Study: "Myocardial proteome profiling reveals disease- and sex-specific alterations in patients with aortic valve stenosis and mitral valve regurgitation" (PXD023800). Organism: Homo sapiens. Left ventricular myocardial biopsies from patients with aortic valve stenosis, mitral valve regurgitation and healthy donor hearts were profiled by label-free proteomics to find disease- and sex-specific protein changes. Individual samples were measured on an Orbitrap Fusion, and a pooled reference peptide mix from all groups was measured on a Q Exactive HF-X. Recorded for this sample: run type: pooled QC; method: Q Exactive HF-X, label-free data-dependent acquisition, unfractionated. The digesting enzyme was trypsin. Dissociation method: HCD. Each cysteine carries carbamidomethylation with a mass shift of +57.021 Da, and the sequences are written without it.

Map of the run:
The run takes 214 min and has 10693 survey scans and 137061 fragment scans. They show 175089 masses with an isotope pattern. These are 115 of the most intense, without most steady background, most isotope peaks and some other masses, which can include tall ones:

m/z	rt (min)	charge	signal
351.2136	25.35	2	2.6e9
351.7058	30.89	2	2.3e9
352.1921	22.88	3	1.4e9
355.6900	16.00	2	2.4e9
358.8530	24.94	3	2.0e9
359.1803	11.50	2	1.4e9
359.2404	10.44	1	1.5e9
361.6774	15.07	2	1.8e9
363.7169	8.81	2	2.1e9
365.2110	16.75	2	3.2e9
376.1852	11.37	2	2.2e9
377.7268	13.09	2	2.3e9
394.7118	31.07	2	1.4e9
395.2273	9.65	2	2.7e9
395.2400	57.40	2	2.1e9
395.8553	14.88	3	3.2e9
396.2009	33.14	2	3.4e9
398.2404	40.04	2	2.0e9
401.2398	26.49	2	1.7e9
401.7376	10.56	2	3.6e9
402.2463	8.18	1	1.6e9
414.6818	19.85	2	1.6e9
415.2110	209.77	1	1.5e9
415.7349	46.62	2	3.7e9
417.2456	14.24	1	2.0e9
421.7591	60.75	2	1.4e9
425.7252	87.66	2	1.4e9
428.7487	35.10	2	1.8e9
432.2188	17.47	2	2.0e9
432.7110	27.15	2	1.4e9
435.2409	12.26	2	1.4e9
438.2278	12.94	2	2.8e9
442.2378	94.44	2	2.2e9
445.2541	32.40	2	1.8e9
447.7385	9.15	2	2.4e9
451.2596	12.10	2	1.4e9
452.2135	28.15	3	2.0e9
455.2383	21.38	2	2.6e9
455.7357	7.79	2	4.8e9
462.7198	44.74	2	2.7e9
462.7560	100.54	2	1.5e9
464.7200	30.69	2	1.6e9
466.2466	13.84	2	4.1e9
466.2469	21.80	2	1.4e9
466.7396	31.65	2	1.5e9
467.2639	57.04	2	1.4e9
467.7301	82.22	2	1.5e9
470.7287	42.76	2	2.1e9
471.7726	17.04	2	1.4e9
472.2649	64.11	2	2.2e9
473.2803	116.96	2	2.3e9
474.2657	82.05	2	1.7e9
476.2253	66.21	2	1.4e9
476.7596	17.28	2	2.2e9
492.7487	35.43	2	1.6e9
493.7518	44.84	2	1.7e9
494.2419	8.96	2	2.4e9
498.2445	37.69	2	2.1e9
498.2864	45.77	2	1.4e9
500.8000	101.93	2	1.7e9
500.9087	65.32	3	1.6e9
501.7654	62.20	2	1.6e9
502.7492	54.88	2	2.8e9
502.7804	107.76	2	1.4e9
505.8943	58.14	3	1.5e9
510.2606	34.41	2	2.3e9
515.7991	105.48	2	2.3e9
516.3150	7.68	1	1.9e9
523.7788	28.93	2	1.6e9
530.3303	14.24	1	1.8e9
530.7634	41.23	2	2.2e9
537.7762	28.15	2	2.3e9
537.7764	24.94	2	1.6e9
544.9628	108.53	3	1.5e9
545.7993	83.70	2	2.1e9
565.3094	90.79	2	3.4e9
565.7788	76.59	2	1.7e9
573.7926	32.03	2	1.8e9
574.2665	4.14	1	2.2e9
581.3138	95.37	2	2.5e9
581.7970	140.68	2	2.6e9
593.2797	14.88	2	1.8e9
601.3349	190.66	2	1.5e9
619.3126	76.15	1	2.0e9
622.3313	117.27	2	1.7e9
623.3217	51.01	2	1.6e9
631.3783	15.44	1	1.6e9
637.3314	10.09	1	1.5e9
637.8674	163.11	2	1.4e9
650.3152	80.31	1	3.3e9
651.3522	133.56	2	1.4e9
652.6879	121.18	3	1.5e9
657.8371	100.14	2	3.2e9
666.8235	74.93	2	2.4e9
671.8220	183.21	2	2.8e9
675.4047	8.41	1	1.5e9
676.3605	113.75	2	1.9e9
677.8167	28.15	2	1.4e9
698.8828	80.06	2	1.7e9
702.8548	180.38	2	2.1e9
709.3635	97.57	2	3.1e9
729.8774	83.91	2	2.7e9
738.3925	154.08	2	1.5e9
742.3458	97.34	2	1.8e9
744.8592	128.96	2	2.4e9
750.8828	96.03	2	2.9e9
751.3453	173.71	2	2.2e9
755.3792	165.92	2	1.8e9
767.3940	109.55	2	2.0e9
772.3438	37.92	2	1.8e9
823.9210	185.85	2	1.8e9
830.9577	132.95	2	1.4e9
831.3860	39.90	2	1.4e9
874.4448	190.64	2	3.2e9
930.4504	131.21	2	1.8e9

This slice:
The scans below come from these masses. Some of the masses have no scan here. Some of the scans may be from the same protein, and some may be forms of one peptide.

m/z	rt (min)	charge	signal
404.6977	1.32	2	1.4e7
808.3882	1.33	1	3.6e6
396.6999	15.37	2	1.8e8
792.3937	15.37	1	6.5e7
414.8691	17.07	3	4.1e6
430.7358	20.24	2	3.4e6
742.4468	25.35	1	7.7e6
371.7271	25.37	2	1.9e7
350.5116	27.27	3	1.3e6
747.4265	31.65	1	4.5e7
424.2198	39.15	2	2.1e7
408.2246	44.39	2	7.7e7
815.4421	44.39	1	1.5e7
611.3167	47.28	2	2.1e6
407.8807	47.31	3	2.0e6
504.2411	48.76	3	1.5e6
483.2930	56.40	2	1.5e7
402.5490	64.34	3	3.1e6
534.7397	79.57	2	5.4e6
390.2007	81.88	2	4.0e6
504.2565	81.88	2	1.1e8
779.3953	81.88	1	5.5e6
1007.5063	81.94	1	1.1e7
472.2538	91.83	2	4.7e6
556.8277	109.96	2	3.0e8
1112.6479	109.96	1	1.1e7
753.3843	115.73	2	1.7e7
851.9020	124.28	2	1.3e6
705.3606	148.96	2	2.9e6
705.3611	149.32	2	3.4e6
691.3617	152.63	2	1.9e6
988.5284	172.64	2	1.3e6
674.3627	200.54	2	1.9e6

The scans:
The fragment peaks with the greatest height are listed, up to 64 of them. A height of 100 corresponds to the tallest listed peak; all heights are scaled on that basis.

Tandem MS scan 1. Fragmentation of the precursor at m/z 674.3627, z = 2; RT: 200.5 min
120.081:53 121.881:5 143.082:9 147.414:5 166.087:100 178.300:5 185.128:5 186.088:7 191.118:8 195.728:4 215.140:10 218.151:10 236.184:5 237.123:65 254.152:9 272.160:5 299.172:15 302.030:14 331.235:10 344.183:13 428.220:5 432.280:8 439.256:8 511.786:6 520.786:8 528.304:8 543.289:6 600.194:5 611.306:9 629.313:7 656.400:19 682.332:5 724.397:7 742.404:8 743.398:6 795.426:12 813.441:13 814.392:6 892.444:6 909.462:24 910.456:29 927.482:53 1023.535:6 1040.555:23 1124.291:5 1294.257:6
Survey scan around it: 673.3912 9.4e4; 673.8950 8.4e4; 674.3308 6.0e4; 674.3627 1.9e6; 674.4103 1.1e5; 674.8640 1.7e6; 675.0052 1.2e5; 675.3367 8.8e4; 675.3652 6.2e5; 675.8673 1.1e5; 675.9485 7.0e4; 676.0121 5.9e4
Matched peaks: 166.087 (y1) | 237.123 (y2) | 272.160 (b3) | 629.313 (b6) | 742.404 (b7) | 813.441 (b8) | 927.482 (b9) | 1040.555 (b10) | 254.152 (b3-H2O) | 611.306 (b6-H2O) | 724.397 (b7-H2O) | 795.426 (b8-H2O) | 909.462 (b9-H2O) | 910.456 (b9-NH3) | 1023.535 (b10-NH3) | 143.082 (int AA) | 185.128 (int LA) | 186.088 (int AN) | 299.172 (int LAN) | 120.081 (imm. F)
Interpretation: LGTVEELANLAAF, almost certain
From: 2,4-dienoyl-CoA reductase [(3E)-enoyl-CoA-producing], mitochondrial (DECR1, Q16698)

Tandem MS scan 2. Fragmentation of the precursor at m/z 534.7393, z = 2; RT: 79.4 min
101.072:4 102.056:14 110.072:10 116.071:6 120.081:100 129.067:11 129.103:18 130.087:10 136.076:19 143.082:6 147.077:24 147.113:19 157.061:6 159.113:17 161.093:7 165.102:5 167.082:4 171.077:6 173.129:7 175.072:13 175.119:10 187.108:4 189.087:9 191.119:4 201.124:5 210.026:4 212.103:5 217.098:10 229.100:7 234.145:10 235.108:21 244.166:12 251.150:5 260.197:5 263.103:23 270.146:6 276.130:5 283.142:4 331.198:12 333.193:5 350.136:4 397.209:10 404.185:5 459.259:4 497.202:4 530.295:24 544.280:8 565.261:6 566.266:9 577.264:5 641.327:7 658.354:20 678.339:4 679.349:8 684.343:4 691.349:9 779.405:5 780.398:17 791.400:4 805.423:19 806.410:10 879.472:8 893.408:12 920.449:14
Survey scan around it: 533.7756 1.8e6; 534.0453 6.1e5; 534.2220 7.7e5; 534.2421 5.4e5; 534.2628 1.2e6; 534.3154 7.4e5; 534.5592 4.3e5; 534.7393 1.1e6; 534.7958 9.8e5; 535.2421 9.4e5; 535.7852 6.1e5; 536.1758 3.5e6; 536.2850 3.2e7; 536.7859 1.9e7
Matched peaks: 147.113 (y1) | 234.145 (y2) | 397.209 (y3) | 544.280 (y4) | 691.349 (y5) | 893.408 (y7) | 175.072 (b2) | 129.103 (y1-H2O) | 130.087 (y1-NH3) | 157.061 (b2-H2O) | 147.077 (a2) | 350.136 (int SDF) | 497.202 (int SDFF) | 120.081 (imm. F) | 136.076 (imm. Y)
Interpretation: SSSDFFYSK picked at isotope +1, almost certain
From: Isoform 6 of Actin-binding LIM protein 1 (ABLIM1, O14639-6) (or a close relative)

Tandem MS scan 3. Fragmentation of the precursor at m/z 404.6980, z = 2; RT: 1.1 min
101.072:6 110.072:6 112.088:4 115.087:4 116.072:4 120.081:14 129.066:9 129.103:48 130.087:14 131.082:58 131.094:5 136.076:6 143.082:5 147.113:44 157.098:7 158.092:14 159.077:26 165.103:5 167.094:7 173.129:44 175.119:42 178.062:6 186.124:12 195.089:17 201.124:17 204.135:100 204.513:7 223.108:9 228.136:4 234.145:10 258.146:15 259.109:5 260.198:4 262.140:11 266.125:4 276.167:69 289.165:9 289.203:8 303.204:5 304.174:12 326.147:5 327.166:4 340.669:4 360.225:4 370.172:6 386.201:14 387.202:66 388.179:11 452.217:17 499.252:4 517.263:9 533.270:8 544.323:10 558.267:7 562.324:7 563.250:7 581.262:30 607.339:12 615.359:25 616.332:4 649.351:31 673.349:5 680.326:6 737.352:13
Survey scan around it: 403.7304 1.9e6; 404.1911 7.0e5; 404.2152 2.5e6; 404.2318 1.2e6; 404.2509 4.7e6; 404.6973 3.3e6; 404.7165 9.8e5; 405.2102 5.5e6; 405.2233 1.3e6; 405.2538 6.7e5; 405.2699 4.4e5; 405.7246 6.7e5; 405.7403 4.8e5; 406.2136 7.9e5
Matched peaks: 147.113 (y1) | 234.145 (y2) | 452.217 (y4) | 581.262 (y5) | 680.326 (y6) | 340.669 (y6(2+)) | 737.352 (y7) | 129.066 (b2) | 228.136 (b3) | 129.103 (y1-H2O) | 130.087 (y1-NH3) | 517.263 (y5-CH4SO) | 563.250 (y5-H2O) | 616.332 (y6-CH4SO) | 673.349 (y7-CH4SO) | 101.072 (a2)
Interpretation: AGVEAM[Oxidation]SK, almost certain
From: 2,4-dienoyl-CoA reductase [(3E)-enoyl-CoA-producing], mitochondrial (DECR1, Q16698)

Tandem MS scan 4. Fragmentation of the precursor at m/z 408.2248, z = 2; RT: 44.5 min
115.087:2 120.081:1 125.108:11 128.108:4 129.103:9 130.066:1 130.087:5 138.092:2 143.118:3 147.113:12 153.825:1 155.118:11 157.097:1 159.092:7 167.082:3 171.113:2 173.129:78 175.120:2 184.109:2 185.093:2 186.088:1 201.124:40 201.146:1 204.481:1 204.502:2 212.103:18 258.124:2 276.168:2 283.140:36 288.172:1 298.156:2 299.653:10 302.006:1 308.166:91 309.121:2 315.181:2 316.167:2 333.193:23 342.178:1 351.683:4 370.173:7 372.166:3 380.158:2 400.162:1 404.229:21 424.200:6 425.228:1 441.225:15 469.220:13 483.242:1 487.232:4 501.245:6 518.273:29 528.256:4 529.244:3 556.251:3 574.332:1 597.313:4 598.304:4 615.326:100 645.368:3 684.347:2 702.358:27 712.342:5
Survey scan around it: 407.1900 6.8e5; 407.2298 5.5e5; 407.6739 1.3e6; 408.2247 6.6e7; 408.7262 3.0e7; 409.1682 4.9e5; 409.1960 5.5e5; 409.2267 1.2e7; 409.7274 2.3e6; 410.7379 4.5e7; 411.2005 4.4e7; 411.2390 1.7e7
Matched peaks: 147.113 (y1) | 333.193 (y2) | 404.229 (y3) | 518.273 (y4) | 615.326 (y5) | 308.166 (y5(2+)) | 702.358 (y6) | 351.683 (y6(2+)) | 201.124 (b2) | 129.103 (y1-H2O) | 130.087 (y1-NH3) | 315.181 (y2-H2O) | 316.167 (y2-NH3) | 501.245 (y4-NH3) | 598.304 (y5-NH3) | 299.653 (y5-NH3(2+)) | 684.347 (y6-H2O) | 173.129 (a2) | 157.097 (int SP-CO) | 167.082 (int SP-H2O) | 184.109 (int PN-CO) | 185.093 (int SP) | 186.088 (int NA) | 212.103 (int PN) | 258.124 (int AW) | 283.140 (int PNA) | 370.173 (int SPNA) | 372.166 (int NAW) | 469.220 (int PNAW) | 159.092 (imm. W)
Interpretation: LSPNAWK, almost certain
From: 2,4-dienoyl-CoA reductase [(3E)-enoyl-CoA-producing], mitochondrial (DECR1, Q16698)

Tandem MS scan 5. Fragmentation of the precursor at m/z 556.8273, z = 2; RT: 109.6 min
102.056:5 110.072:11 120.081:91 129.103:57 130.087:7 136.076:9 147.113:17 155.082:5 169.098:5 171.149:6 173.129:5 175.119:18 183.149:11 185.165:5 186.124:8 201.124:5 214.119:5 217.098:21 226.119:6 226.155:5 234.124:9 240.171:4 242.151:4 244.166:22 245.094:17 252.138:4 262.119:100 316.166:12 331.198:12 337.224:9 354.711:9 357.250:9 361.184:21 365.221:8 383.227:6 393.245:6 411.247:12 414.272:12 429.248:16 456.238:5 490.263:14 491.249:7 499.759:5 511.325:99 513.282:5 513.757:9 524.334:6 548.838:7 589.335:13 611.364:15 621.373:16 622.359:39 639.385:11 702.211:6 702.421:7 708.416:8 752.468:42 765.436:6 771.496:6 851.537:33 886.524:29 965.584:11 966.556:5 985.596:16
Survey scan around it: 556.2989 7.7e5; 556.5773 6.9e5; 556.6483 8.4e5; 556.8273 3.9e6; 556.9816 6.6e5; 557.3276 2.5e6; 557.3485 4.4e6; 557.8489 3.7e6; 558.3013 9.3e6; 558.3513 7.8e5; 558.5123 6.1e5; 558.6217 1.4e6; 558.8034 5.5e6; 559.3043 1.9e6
Matched peaks: 147.113 (y1) | 357.250 (y3) | 414.272 (y4) | 511.325 (y5) | 639.385 (y6) | 752.468 (y7) | 851.537 (y8) | 965.584 (y9) | 262.119 (b2) | 361.184 (b3) | 129.103 (y1-H2O) | 130.087 (y1-NH3) | 622.359 (y6-NH3) | 245.094 (b2-NH3) | 234.124 (a2) | 155.082 (int PG) | 186.124 (int NV-CO) | 214.119 (int NV) | 226.119 (int QP) | 242.151 (int IQ) | 365.221 (int PGPI) | 120.081 (imm. F)
Interpretation: FNVIQPGPIK, almost certain
From: 2,4-dienoyl-CoA reductase [(3E)-enoyl-CoA-producing], mitochondrial (DECR1, Q16698)
Looks chimeric with: KVDLTLLSPK (2+, m/z 557.35): 244.166 (y2) | 331.198 (y3) | 771.496 (y7) | 886.524 (y8) | 985.596 (y9)

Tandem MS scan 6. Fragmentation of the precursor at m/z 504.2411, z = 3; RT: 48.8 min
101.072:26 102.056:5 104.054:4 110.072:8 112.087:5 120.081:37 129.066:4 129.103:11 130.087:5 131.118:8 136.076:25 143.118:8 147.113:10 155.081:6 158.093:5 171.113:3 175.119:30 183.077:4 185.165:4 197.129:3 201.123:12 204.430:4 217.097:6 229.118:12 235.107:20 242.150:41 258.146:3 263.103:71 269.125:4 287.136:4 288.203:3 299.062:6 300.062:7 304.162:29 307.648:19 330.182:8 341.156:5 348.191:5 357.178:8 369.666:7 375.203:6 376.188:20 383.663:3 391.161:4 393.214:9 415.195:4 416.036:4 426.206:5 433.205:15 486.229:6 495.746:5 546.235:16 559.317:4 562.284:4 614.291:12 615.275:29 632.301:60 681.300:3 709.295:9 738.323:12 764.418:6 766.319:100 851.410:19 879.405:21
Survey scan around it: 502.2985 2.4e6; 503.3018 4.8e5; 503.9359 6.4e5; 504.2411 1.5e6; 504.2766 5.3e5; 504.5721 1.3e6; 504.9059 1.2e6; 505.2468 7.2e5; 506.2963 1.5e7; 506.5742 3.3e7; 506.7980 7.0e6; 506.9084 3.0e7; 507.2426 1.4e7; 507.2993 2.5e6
Matched peaks: 175.119 (y1) | 304.162 (y2) | 433.205 (y3) | 632.301 (y5) | 546.235 (b4) | 709.295 (b5) | 766.319 (b6) | 383.663 (b6(2+)) | 879.405 (b7) | 158.093 (y1-NH3) | 287.136 (y2-NH3) | 415.195 (y3-H2O) | 486.229 (y4-H2O) | 614.291 (y5-H2O) | 615.275 (y5-NH3) | 307.648 (y5-H2O(2+)) | 681.300 (a5) | 738.323 (a6) | 851.410 (a7) | 143.118 (int GI-CO) | 171.113 (int GI) | 242.150 (int IQ) | 101.072 (imm. Q) | 102.056 (imm. E) | 104.054 (imm. M) | 112.087 (imm. R-NH3) | 136.076 (imm. Y)
Interpretation: MREEYGIQAEER, highly likely
From: Synemin (SYNM, O15061)

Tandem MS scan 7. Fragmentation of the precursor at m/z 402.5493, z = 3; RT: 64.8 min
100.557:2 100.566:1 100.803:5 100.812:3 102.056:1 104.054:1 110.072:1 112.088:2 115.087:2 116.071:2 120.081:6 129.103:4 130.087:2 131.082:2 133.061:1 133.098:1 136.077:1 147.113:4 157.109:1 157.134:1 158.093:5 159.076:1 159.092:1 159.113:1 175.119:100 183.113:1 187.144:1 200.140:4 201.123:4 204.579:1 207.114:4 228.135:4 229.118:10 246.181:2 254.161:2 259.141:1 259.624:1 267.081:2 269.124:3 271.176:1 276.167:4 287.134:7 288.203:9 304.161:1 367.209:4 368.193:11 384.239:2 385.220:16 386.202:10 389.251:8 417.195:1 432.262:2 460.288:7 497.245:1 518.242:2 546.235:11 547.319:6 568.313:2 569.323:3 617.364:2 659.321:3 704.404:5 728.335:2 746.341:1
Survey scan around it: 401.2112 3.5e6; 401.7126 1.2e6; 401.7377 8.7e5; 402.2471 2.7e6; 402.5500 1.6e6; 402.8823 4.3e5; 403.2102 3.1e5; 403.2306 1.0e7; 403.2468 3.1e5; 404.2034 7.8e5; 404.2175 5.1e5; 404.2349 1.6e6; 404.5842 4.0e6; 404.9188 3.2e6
Matched peaks: 175.119 (y1) | 276.167 (y2) | 389.251 (y3) | 460.288 (y4) | 547.319 (y5) | 417.195 (b3) | 546.235 (b4) | 659.321 (b5) | 157.109 (y1-H2O) | 158.093 (y1-NH3) | 259.141 (y2-NH3) | 728.335 (b6-H2O) | 518.242 (a4) | 131.082 (int SA-CO) | 159.076 (int SA) | 183.113 (int LS-H2O) | 201.123 (int LS) | 102.056 (imm. E) | 104.054 (imm. M) | 112.088 (imm. R-NH3)
Interpretation: MREELSALTR, almost certain
From: Synemin (SYNM, O15061)

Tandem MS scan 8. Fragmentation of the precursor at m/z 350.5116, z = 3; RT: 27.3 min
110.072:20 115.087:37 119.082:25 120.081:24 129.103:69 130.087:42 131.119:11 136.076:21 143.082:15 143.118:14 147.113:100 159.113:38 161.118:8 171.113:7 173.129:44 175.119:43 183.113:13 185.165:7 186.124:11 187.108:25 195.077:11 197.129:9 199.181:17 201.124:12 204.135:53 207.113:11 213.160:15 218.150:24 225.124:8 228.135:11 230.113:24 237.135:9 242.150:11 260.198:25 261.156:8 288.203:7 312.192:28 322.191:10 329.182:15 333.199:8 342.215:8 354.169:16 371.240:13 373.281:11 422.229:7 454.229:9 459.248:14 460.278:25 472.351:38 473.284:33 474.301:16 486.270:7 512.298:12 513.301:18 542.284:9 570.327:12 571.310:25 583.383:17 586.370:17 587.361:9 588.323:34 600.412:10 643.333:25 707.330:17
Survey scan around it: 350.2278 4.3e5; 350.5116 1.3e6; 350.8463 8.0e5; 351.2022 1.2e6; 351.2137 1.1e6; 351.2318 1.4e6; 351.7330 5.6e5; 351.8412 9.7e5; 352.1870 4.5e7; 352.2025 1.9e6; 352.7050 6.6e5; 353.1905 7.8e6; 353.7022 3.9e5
Matched peaks: 175.119 (y1) | 322.191 (y2) | 459.248 (y3) | 707.330 (y5) | 354.169 (y5(2+)) | 454.229 (y7(2+)) | 143.082 (b2) | 230.113 (b3) | 542.284 (y4-CH4SO) | 643.333 (y5-CH4SO) | 422.229 (y7-CH4SO(2+)) | 115.087 (a2) | 110.072 (imm. H) | 120.081 (imm. F)
Interpretation: AASLTM[Oxidation]HFR, almost certain
From: Synemin (SYNM, O15061)

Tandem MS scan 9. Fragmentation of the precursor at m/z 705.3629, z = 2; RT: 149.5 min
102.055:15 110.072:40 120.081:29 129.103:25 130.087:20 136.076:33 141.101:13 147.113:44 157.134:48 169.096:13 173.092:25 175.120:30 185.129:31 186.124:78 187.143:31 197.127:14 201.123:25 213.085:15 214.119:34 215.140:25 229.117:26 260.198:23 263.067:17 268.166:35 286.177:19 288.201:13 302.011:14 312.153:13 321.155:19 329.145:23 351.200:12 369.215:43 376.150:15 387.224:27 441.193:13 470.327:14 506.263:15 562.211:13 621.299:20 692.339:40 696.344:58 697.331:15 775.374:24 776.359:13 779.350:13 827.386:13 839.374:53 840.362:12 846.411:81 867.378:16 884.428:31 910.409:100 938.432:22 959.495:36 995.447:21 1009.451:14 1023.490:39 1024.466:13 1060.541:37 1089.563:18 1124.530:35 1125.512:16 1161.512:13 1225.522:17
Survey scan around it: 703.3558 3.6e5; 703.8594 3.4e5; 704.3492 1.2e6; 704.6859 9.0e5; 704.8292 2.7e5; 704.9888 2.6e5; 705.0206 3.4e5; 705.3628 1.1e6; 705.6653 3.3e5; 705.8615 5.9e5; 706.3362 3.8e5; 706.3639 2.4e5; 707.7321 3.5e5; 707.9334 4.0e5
Matched peaks: 175.120 (y1) | 288.201 (y2) | 506.263 (y3) | 621.299 (y4) | 692.339 (y5) | 839.374 (y6) | 910.409 (y7) | 1023.490 (y8) | 1124.530 (y9) | 173.092 (b2) | 286.177 (b3) | 387.224 (b4) | 775.374 (y6-CH4SO) | 846.411 (y7-CH4SO) | 959.495 (y8-CH4SO) | 1060.541 (y9-CH4SO) | 268.166 (b3-H2O) | 369.215 (b4-H2O) | 696.344 (prec-H2O(2+))
Interpretation: ATLTLAM[Oxidation]ADW[Dioxidation]LR, highly likely
From: Synemin (SYNM, O15061)

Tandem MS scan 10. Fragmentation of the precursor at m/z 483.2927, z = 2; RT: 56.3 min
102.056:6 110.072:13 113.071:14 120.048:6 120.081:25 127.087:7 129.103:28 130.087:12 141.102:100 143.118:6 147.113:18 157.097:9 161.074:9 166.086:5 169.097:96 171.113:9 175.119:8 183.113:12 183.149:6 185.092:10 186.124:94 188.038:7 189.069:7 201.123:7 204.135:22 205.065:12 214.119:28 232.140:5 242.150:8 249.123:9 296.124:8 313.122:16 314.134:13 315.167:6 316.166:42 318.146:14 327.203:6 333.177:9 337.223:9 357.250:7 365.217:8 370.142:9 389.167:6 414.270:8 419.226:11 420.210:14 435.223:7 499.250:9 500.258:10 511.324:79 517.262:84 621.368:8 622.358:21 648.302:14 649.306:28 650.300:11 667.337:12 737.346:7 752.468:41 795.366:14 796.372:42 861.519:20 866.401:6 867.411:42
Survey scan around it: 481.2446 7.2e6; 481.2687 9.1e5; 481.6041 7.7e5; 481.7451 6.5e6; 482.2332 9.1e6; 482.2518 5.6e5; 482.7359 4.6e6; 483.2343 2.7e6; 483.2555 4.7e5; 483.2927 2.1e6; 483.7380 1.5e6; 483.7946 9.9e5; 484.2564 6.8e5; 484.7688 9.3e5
Relative to scan 5, this peptide measures about 147.07 Da lighter. The peaks in common include scan 5's y1, y3, y4, y5 and y7. Shifted by that mass: scan 5's b3 to 214.119 (b2 here).
Matched peaks: 147.113 (y1) | 357.250 (y3) | 414.270 (y4) | 511.324 (y5) | 752.468 (y7) | 214.119 (b2) | 327.203 (b3) | 129.103 (y1-H2O) | 130.087 (y1-NH3) | 622.358 (y6-NH3) | 186.124 (a2) | 365.217 (int PGPI)
Interpretation: NVIQPGPIK, almost certain
From: 2,4-dienoyl-CoA reductase [(3E)-enoyl-CoA-producing], mitochondrial (DECR1, Q16698)

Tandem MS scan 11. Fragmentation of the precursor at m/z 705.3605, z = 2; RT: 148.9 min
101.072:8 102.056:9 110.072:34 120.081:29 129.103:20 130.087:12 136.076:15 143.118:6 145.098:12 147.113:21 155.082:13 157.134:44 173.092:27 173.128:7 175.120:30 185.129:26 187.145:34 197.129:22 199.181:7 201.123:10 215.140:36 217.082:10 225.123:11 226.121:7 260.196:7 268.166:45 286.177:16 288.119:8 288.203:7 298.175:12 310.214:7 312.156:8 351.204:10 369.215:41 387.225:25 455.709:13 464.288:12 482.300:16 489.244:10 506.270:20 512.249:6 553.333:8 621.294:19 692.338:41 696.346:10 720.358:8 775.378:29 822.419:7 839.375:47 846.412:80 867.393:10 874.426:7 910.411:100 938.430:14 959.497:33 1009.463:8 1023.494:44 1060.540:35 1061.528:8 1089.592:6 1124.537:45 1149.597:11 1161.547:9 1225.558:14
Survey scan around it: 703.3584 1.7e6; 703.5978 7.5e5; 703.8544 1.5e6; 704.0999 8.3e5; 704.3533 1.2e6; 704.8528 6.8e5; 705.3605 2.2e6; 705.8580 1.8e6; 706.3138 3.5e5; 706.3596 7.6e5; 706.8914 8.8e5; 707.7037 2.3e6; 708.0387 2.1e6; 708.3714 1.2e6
Same precursor as scan 9. Shared peaks include scan 9's y2, y3, y4, y5, y6, y7, y8 and y9.
Matched peaks: 175.120 (y1) | 288.203 (y2) | 506.270 (y3) | 621.294 (y4) | 692.338 (y5) | 839.375 (y6) | 910.411 (y7) | 455.709 (y7(2+)) | 1023.494 (y8) | 512.249 (y8(2+)) | 1124.537 (y9) | 173.092 (b2) | 286.177 (b3) | 387.225 (b4) | 489.244 (y3-NH3) | 775.378 (y6-CH4SO) | 846.412 (y7-CH4SO) | 959.497 (y8-CH4SO) | 1060.540 (y9-CH4SO) | 155.082 (b2-H2O) | 268.166 (b3-H2O) | 369.215 (b4-H2O) | 482.300 (b5-H2O) | 553.333 (b6-H2O) | 145.098 (a2) | 696.346 (prec-H2O(2+)) | 157.134 (int LA-CO) | 185.129 (int LA) | 187.145 (int TL-CO) | 197.129 (int TL-H2O) | 215.140 (int TL)
Interpretation: ATLTLAM[Oxidation]ADW[Dioxidation]LR, highly likely
From: Synemin (SYNM, O15061)

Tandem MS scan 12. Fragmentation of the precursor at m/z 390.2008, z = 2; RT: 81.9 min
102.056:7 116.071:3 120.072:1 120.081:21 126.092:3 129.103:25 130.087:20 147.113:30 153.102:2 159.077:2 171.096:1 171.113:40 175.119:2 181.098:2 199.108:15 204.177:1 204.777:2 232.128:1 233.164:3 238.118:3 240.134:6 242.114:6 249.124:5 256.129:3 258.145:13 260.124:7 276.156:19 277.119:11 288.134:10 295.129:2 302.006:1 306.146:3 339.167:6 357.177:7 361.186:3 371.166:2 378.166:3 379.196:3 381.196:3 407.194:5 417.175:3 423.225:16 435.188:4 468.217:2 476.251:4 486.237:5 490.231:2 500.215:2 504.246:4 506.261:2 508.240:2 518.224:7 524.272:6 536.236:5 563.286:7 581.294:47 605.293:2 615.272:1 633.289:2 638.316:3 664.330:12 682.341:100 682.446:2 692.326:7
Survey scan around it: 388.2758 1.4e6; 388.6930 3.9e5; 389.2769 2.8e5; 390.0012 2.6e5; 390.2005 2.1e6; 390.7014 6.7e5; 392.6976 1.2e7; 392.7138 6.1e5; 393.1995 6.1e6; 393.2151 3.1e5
Matched peaks: 147.113 (y1) | 276.156 (y2) | 423.225 (y3) | 524.272 (y4) | 581.294 (y5) | 682.341 (y6) | 199.108 (b2) | 256.129 (b3) | 357.177 (b4) | 504.246 (b5) | 633.289 (b6) | 129.103 (y1-H2O) | 130.087 (y1-NH3) | 258.145 (y2-H2O) | 506.261 (y4-H2O) | 563.286 (y5-H2O) | 664.330 (y6-H2O) | 181.098 (b2-H2O) | 238.118 (b3-H2O) | 339.167 (b4-H2O) | 486.237 (b5-H2O) | 615.272 (b6-H2O) | 171.113 (a2) | 476.251 (a5) | 605.293 (a6) | 381.196 (prec-H2O(2+)) | 159.077 (int TG) | 242.114 (int TGT-H2O) | 249.124 (int TF) | 260.124 (int TGT) | 277.119 (int FE) | 288.134 (int GTF-H2O) | 306.146 (int GTF) | 378.166 (int TFE) | 407.194 (int TGTF) | 435.188 (int GTFE) | 102.056 (imm. E) | 120.081 (imm. F)
Interpretation: PTGTFEK, almost certain
From: 2,4-dienoyl-CoA reductase [(3E)-enoyl-CoA-producing], mitochondrial (DECR1, Q16698)

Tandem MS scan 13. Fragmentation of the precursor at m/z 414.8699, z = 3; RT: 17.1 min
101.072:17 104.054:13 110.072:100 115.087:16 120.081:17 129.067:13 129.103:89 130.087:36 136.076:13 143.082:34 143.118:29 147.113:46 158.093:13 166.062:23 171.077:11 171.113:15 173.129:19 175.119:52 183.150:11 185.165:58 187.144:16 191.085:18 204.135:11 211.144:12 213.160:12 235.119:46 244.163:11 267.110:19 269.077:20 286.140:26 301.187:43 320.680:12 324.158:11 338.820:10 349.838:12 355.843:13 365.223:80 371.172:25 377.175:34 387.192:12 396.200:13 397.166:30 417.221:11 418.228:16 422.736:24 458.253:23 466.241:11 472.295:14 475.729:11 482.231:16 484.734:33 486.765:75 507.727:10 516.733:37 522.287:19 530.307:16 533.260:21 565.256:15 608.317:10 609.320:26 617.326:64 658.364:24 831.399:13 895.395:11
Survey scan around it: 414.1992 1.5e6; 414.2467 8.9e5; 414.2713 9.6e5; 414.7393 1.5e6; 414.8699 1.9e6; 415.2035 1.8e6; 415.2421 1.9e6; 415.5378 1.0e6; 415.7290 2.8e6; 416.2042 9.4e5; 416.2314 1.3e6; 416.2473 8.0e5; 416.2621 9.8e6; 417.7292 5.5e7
Matched peaks: 147.113 (y1) | 482.231 (y4) | 895.395 (y7) | 516.733 (y8(2+)) | 565.256 (y9(2+)) | 377.175 (y9(3+)) | 211.144 (b2) | 129.103 (y1-H2O) | 130.087 (y1-NH3) | 418.228 (y4-CH4SO) | 831.399 (y7-CH4SO) | 484.734 (y8-CH4SO(2+)) | 507.727 (y8-H2O(2+)) | 533.260 (y9-CH4SO(2+)) | 183.150 (a2) | 104.054 (imm. M) | 110.072 (imm. H) | 120.081 (imm. F)
Interpretation: IPHEFHTSM[Oxidation]K, almost certain
From: Synemin (SYNM, O15061)

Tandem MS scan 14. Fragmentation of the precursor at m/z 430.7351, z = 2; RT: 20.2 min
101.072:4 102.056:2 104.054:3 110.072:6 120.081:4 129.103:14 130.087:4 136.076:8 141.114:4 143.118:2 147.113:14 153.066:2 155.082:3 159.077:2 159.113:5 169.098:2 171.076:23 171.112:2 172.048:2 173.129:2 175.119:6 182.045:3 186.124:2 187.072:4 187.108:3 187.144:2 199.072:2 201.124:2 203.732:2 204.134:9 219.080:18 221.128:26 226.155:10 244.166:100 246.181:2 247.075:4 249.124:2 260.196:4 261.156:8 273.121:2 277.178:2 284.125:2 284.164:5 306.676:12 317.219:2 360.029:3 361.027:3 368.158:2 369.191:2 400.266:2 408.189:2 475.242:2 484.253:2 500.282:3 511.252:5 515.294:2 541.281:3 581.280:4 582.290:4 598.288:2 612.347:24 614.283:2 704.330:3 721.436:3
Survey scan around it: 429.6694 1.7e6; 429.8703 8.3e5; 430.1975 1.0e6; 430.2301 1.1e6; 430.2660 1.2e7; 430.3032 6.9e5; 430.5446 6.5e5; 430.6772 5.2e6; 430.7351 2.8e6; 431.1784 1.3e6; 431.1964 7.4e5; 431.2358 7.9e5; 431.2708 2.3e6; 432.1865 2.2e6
Matched peaks: 147.113 (y1) | 244.166 (y2) | 400.266 (y3) | 515.294 (y4) | 612.347 (y5) | 306.676 (y5(2+)) | 249.124 (b2) | 129.103 (y1-H2O) | 130.087 (y1-NH3) | 226.155 (y2-H2O) | 221.128 (a2) | 369.191 (int PDR) | 120.081 (imm. F)
Interpretation: TFPDRPK, almost certain
From: Synemin (SYNM, O15061)

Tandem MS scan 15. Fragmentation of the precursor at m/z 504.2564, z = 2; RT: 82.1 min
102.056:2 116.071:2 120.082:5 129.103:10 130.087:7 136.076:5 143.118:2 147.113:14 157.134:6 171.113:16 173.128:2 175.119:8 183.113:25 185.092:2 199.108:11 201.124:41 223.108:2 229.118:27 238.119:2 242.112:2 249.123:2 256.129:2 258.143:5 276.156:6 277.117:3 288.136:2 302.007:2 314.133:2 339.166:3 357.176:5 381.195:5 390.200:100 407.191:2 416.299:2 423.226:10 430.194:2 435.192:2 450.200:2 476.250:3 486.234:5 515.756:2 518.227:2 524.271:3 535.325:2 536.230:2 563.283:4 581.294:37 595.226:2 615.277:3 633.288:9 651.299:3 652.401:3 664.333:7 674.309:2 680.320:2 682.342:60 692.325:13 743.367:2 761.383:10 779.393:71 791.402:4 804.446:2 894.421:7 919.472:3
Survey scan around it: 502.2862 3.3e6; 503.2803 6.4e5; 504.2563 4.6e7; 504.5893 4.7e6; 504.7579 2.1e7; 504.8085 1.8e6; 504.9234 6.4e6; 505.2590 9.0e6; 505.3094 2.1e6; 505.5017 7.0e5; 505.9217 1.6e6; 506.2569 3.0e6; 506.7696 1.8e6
Relative to scan 12, the neutral mass is about 228.11 Da heavier. The two peak together, so the shorter may have broken off the longer in the ion source. Shared peaks include scan 12's y1, y2, y3, y4, y5 and y6.
Matched peaks: 147.113 (y1) | 276.156 (y2) | 423.226 (y3) | 524.271 (y4) | 581.294 (y5) | 682.342 (y6) | 779.393 (y7) | 390.200 (y7(2+)) | 894.421 (y8) | 229.118 (b2) | 129.103 (y1-H2O) | 130.087 (y1-NH3) | 258.143 (y2-H2O) | 563.283 (y5-H2O) | 664.333 (y6-H2O) | 761.383 (y7-H2O) | 381.195 (y7-H2O(2+)) | 201.124 (a2) | 171.113 (int PT-CO) | 199.108 (int PT) | 238.119 (int PTG-H2O) | 249.123 (int TF) | 256.129 (int PTG) | 277.117 (int FE) | 314.133 (int DPT) | 357.176 (int PTGT) | 407.191 (int TGTF) | 633.288 (int PTGTFE) | 102.056 (imm. E) | 120.082 (imm. F)
Interpretation: LDPTGTFEK, almost certain
From: 2,4-dienoyl-CoA reductase [(3E)-enoyl-CoA-producing], mitochondrial (DECR1, Q16698)

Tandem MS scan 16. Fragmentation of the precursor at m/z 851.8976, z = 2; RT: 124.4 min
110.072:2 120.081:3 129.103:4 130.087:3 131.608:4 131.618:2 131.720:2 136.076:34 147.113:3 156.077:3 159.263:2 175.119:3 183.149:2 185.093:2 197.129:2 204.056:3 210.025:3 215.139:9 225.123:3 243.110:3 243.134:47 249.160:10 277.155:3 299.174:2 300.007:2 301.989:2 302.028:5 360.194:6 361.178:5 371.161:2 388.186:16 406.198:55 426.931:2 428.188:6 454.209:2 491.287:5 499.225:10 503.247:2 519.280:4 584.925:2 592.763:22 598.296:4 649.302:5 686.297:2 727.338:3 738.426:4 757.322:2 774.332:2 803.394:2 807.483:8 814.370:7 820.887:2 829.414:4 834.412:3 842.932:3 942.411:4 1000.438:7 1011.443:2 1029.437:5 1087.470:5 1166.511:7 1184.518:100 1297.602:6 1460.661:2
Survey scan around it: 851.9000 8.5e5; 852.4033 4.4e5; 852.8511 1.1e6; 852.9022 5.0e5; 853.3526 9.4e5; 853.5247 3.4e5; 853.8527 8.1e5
Matched peaks: 156.077 (y1) | 243.110 (y2) | 428.188 (y5) | 499.225 (y6) | 598.296 (y7) | 727.338 (y8) | 814.370 (y9) | 1000.438 (y11) | 1087.470 (y12) | 1184.518 (y13) | 592.763 (y13(2+)) | 1297.602 (y14) | 649.302 (y14(2+)) | 1460.661 (y15) | 243.134 (b2) | 406.198 (b3) | 519.280 (b4) | 1166.511 (y13-H2O) | 225.123 (b2-H2O) | 388.186 (b3-H2O) | 215.139 (a2) | 491.287 (a4) | 185.093 (int PS) | 249.160 (int LY-CO) | 277.155 (int LY) | 110.072 (imm. H) | 136.076 (imm. Y)
Interpretation: ELYIPSGESEVAGGASH, almost certain
From: Synemin (SYNM, O15061)

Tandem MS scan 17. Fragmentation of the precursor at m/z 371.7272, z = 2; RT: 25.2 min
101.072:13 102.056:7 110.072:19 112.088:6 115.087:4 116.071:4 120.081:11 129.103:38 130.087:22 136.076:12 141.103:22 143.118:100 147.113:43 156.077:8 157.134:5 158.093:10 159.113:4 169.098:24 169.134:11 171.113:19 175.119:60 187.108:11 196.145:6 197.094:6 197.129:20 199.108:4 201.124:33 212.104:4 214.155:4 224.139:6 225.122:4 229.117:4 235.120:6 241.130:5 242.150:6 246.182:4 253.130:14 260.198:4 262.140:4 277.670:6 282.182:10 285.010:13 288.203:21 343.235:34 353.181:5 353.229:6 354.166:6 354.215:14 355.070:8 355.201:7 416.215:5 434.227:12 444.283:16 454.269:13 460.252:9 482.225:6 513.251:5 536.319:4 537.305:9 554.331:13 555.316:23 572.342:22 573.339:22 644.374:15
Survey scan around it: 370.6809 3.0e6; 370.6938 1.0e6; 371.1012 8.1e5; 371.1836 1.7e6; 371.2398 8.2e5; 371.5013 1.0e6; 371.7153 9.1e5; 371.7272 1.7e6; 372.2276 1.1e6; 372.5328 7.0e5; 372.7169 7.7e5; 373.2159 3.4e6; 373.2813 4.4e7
Matched peaks: 147.113 (y1) | 246.182 (y2) | 343.235 (y3) | 444.283 (y4) | 572.342 (y5) | 171.113 (b2) | 129.103 (y1-H2O) | 130.087 (y1-NH3) | 554.331 (y5-H2O) | 555.316 (y5-NH3) | 277.670 (y5-H2O(2+)) | 143.118 (a2) | 101.072 (imm. Q)
Interpretation: GLQTPVK, almost certain
From: Synemin (SYNM, O15061)

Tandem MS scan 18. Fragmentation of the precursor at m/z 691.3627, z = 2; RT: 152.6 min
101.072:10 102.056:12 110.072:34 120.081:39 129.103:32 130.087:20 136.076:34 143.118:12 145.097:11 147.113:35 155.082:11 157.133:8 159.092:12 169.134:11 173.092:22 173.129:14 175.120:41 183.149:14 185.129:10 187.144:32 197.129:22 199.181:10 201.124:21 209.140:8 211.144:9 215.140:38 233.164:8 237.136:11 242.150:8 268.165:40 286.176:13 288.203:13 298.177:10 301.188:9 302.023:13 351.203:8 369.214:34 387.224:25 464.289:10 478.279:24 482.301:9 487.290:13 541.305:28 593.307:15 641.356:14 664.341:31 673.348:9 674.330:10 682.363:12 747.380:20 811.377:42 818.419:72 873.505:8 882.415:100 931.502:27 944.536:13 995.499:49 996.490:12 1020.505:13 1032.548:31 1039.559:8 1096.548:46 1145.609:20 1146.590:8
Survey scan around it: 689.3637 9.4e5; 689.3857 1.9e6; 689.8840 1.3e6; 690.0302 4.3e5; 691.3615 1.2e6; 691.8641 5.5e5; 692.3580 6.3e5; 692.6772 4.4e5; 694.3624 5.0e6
Compared with scan 11, the neutral mass is about 28.00 Da lighter. Shared peaks include that scan's b2, b3, b4, y1 and y2. Moved by the same mass: that scan's y3 to 478.279, y4 to 593.307, y5 to 664.341, y6 to 811.377, y7 to 882.415.
Matched peaks: 175.120 (y1) | 288.203 (y2) | 478.279 (y3) | 593.307 (y4) | 664.341 (y5) | 811.377 (y6) | 882.415 (y7) | 995.499 (y8) | 1096.548 (y9) | 173.092 (b2) | 286.176 (b3) | 387.224 (b4) | 747.380 (y6-CH4SO) | 818.419 (y7-CH4SO) | 931.502 (y8-CH4SO) | 1032.548 (y9-CH4SO) | 155.082 (b2-H2O) | 268.165 (b3-H2O) | 369.214 (b4-H2O) | 482.301 (b5-H2O) | 145.097 (a2) | 682.363 (prec-H2O(2+)) | 157.133 (int LA-CO) | 185.129 (int LA) | 187.144 (int TL-CO) | 197.129 (int TL-H2O) | 215.140 (int TL) | 159.092 (imm. W)
Interpretation: ATLTLAM[Oxidation]ADW[Trp->Kynurenin]LR, highly likely
From: Synemin (SYNM, O15061)

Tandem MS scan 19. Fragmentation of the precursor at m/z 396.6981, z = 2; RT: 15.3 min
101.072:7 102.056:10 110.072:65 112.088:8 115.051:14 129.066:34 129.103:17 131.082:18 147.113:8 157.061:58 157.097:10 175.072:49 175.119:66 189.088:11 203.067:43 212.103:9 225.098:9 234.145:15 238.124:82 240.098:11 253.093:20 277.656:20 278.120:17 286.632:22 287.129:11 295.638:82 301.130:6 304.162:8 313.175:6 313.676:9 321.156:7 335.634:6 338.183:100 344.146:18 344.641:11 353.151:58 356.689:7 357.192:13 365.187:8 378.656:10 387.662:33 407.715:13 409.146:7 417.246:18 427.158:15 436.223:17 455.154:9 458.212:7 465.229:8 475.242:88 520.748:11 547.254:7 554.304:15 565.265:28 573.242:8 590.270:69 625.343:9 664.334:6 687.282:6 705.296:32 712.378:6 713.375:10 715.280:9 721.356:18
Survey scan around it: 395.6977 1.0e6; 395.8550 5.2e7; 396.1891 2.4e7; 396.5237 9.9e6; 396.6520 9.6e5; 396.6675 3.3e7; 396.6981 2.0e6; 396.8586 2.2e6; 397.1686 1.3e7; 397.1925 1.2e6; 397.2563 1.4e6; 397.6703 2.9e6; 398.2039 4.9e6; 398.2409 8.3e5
Against scan 3, this peptide measures about 16.00 Da lighter. Recurring here: scan 3's b2, y1 and y2. Moved by the same mass: that scan's y4 to 436.223, y5 to 565.265, y6 to 664.334, y7 to 721.356.
Matched peaks: 147.113 (y1) | 234.145 (y2) | 365.187 (y3) | 436.223 (y4) | 565.265 (y5) | 664.334 (y6) | 721.356 (y7) | 129.066 (b2) | 129.103 (y1-H2O) | 547.254 (y5-H2O) | 101.072 (a2) | 102.056 (imm. E)
Interpretation: AGVEAMSK, highly likely
From: 2,4-dienoyl-CoA reductase [(3E)-enoyl-CoA-producing], mitochondrial (DECR1, Q16698)
Looks chimeric with: EQDTSAHLER (3+, m/z 395.85): 175.119 (y1) | 304.162 (y2) | 417.246 (y3) | 554.304 (y4) | 625.343 (y5) | 712.378 (y6)

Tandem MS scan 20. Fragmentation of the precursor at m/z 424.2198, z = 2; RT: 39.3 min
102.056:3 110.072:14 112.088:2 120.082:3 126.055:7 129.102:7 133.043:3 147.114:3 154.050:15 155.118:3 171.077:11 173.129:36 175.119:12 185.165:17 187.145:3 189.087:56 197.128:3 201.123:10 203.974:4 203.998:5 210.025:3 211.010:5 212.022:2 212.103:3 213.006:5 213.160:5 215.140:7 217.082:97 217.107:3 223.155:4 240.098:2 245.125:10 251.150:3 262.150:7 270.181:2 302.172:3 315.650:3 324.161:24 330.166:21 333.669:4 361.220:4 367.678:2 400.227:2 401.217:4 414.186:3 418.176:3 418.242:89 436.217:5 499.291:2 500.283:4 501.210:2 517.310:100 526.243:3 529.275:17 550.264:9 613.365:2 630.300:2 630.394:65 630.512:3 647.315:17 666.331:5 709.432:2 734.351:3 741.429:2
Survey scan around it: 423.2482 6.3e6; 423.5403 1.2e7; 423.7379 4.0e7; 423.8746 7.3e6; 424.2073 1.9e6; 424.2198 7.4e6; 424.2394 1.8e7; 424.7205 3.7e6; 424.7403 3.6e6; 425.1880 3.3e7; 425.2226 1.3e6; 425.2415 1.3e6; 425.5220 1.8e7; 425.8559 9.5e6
Matched peaks: 147.114 (y1) | 436.217 (y3) | 550.264 (y4) | 647.315 (y5) | 324.161 (y5(2+)) | 734.351 (y6) | 367.678 (y6(2+)) | 201.123 (b2) | 129.102 (y1-H2O) | 315.650 (y5-NH3(2+)) | 173.129 (a2) | 270.181 (a3)
Interpretation: LSPNAW[Dioxidation]K, about even
From: 2,4-dienoyl-CoA reductase [(3E)-enoyl-CoA-producing], mitochondrial (DECR1, Q16698), if the peptide is right

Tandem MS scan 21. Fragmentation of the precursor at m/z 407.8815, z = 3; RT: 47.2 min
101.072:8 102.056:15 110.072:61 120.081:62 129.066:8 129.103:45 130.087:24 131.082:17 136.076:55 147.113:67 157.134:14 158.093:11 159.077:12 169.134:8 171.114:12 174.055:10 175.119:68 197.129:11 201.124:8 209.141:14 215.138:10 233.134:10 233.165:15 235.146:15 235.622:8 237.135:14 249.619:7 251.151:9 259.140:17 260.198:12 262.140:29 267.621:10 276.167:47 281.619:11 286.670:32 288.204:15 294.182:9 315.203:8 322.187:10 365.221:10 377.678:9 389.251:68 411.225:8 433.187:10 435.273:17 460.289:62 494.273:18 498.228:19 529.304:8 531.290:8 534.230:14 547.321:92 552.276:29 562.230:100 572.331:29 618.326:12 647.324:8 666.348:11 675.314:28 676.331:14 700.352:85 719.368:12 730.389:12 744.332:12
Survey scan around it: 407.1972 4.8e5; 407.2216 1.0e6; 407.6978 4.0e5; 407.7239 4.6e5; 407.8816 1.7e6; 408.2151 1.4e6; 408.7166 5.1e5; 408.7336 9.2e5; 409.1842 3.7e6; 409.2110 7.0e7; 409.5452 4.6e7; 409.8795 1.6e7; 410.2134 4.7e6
Compared with scan 7, the neutral mass is about 16.00 Da heavier. Shared peaks include scan 7's y1, y2, y3, y4 and y5. Shifted by that mass: scan 7's b3 to 433.187, b4 to 562.230, b5 to 675.314.
Matched peaks: 175.119 (y1) | 276.167 (y2) | 389.251 (y3) | 460.289 (y4) | 547.321 (y5) | 433.187 (b3) | 562.230 (b4) | 281.619 (b4(2+)) | 675.314 (b5) | 158.093 (y1-NH3) | 259.140 (y2-NH3) | 498.228 (b4-CH4SO) | 744.332 (b6-H2O) | 647.324 (a5) | 102.056 (imm. E)
Interpretation: M[Oxidation]REELSALTR, almost certain
From: Synemin (SYNM, O15061)

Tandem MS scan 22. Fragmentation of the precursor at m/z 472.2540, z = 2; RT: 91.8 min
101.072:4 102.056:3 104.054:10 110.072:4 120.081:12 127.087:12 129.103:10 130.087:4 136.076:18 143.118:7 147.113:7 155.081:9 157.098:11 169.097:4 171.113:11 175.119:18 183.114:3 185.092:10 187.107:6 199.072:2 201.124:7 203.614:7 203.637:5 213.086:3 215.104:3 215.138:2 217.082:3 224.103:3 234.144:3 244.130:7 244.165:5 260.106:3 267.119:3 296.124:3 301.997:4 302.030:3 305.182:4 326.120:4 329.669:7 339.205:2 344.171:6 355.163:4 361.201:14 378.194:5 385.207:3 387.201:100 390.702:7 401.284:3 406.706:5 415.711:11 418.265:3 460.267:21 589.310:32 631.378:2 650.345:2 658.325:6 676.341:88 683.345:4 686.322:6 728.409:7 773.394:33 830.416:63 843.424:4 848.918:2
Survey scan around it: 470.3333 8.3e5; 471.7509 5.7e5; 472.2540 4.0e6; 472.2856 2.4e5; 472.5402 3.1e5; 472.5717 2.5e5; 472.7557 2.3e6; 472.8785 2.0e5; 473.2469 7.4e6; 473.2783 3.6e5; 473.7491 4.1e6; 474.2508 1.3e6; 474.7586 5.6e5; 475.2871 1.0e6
Matched peaks: 175.119 (y1) | 361.201 (y2) | 460.267 (y3) | 589.310 (y4) | 676.341 (y5) | 773.394 (y6) | 387.201 (y6(2+)) | 830.416 (y7) | 415.711 (y7(2+)) | 171.113 (b2) | 344.171 (y2-NH3) | 658.325 (y5-H2O) | 329.669 (y5-H2O(2+)) | 378.194 (y6-H2O(2+)) | 406.706 (y7-H2O(2+)) | 143.118 (a2) | 127.087 (int GP-CO) | 155.081 (int GP) | 157.098 (int PS-CO) | 185.092 (int PS) | 199.072 (int SE-H2O) | 217.082 (int SE) | 102.056 (imm. E)
Interpretation: LGPSEVWR, almost certain
From: Synemin (SYNM, O15061)

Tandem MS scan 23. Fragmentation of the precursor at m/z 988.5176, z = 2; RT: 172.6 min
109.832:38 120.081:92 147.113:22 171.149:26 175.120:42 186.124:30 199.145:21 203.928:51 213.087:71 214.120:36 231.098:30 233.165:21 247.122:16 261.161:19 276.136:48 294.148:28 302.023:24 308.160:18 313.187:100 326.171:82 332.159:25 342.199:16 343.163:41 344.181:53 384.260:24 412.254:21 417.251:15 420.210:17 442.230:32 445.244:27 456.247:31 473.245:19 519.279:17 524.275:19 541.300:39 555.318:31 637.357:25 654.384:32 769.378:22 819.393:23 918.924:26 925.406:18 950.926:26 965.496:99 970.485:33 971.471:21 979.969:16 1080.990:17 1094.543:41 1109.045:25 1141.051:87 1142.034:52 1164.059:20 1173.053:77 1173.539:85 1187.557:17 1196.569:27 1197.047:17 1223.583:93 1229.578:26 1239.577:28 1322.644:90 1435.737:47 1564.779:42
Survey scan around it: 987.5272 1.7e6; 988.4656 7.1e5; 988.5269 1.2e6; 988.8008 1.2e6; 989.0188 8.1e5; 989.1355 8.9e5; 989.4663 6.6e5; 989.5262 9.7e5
Matched peaks: 147.113 (y1) | 420.210 (y4) | 519.279 (y5) | 769.378 (y7) | 965.496 (y9) | 1094.543 (y10) | 1223.583 (y11) | 1322.644 (y12) | 1435.737 (y13) | 1564.779 (y14) | 199.145 (b2) | 313.187 (b3) | 412.254 (b4) | 541.300 (b5) | 654.384 (b6) | 524.275 (b5-NH3) | 637.357 (b6-NH3) | 171.149 (a2) | 384.260 (a4) | 308.160 (int EPV-H2O) | 326.171 (int EPV) | 343.163 (int NVE) | 442.230 (int VNVE) | 456.247 (int NVEI)
Interpretation: VVNVEIVEEPVSYVSGEK, almost certain
From: Synemin (SYNM, O15061)

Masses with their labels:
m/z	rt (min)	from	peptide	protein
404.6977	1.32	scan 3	AGVEAM[Oxidation]SK	DECR1
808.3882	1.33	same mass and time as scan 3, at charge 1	AGVEAM[Oxidation]SK	DECR1
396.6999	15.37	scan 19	AGVEAMSK	DECR1
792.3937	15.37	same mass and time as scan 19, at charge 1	AGVEAMSK	DECR1
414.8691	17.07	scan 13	IPHEFHTSM[Oxidation]K	SYNM
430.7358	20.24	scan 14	TFPDRPK	SYNM
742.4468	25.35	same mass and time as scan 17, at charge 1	GLQTPVK	SYNM
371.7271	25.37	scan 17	GLQTPVK	SYNM
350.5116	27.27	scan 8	AASLTM[Oxidation]HFR	SYNM
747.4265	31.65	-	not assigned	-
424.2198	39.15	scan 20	LSPNAW[Dioxidation]K (only a guess)	DECR1, if the peptide is right
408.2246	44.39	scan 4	LSPNAWK	DECR1
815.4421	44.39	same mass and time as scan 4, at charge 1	LSPNAWK	DECR1
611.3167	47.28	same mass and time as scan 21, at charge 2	M[Oxidation]REELSALTR	SYNM
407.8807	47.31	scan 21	M[Oxidation]REELSALTR	SYNM
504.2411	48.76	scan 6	MREEYGIQAEER	SYNM
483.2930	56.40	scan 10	NVIQPGPIK	DECR1
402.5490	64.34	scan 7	MREELSALTR	SYNM
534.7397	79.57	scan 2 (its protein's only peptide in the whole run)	SSSDFFYSK picked at isotope +1	ABLIM1 (or a close relative) (rests on one peptide)
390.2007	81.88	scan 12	PTGTFEK	DECR1
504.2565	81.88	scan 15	LDPTGTFEK	DECR1
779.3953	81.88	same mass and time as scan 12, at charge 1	PTGTFEK	DECR1
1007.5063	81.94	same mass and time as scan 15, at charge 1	LDPTGTFEK	DECR1
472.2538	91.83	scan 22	LGPSEVWR	SYNM
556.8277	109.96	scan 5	FNVIQPGPIK	DECR1
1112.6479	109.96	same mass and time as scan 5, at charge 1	FNVIQPGPIK	DECR1
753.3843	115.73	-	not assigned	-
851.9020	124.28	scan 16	ELYIPSGESEVAGGASH	SYNM
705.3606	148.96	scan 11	ATLTLAM[Oxidation]ADW[Dioxidation]LR	SYNM
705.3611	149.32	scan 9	ATLTLAM[Oxidation]ADW[Dioxidation]LR	SYNM
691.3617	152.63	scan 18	ATLTLAM[Oxidation]ADW[Trp->Kynurenin]LR	SYNM
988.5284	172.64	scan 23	VVNVEIVEEPVSYVSGEK	SYNM
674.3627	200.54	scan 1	LGTVEELANLAAF	DECR1

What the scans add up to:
- Scans 1, 3, 4, 5, 10, 12, 15 and 19: 7 peptides of 2,4-dienoyl-CoA reductase [(3E)-enoyl-CoA-producing], mitochondrial (DECR1, Q16698). These scans cover residues 156-162, 215-222, 235-244, 252-260 and 271-283 of its 335 residues. Scan 20 may belong here too.
- Scans 6, 7, 8, 9, 11, 13, 14, 16, 17, 18, 21, 22 and 23: 10 peptides of Synemin (SYNM, O15061). These scans cover residues 159-167, 258-269, 281-292, 444-450, 595-601, 743-760, 929-938, 964-973, 1072-1088 and 1129-1136 of its 1565 residues.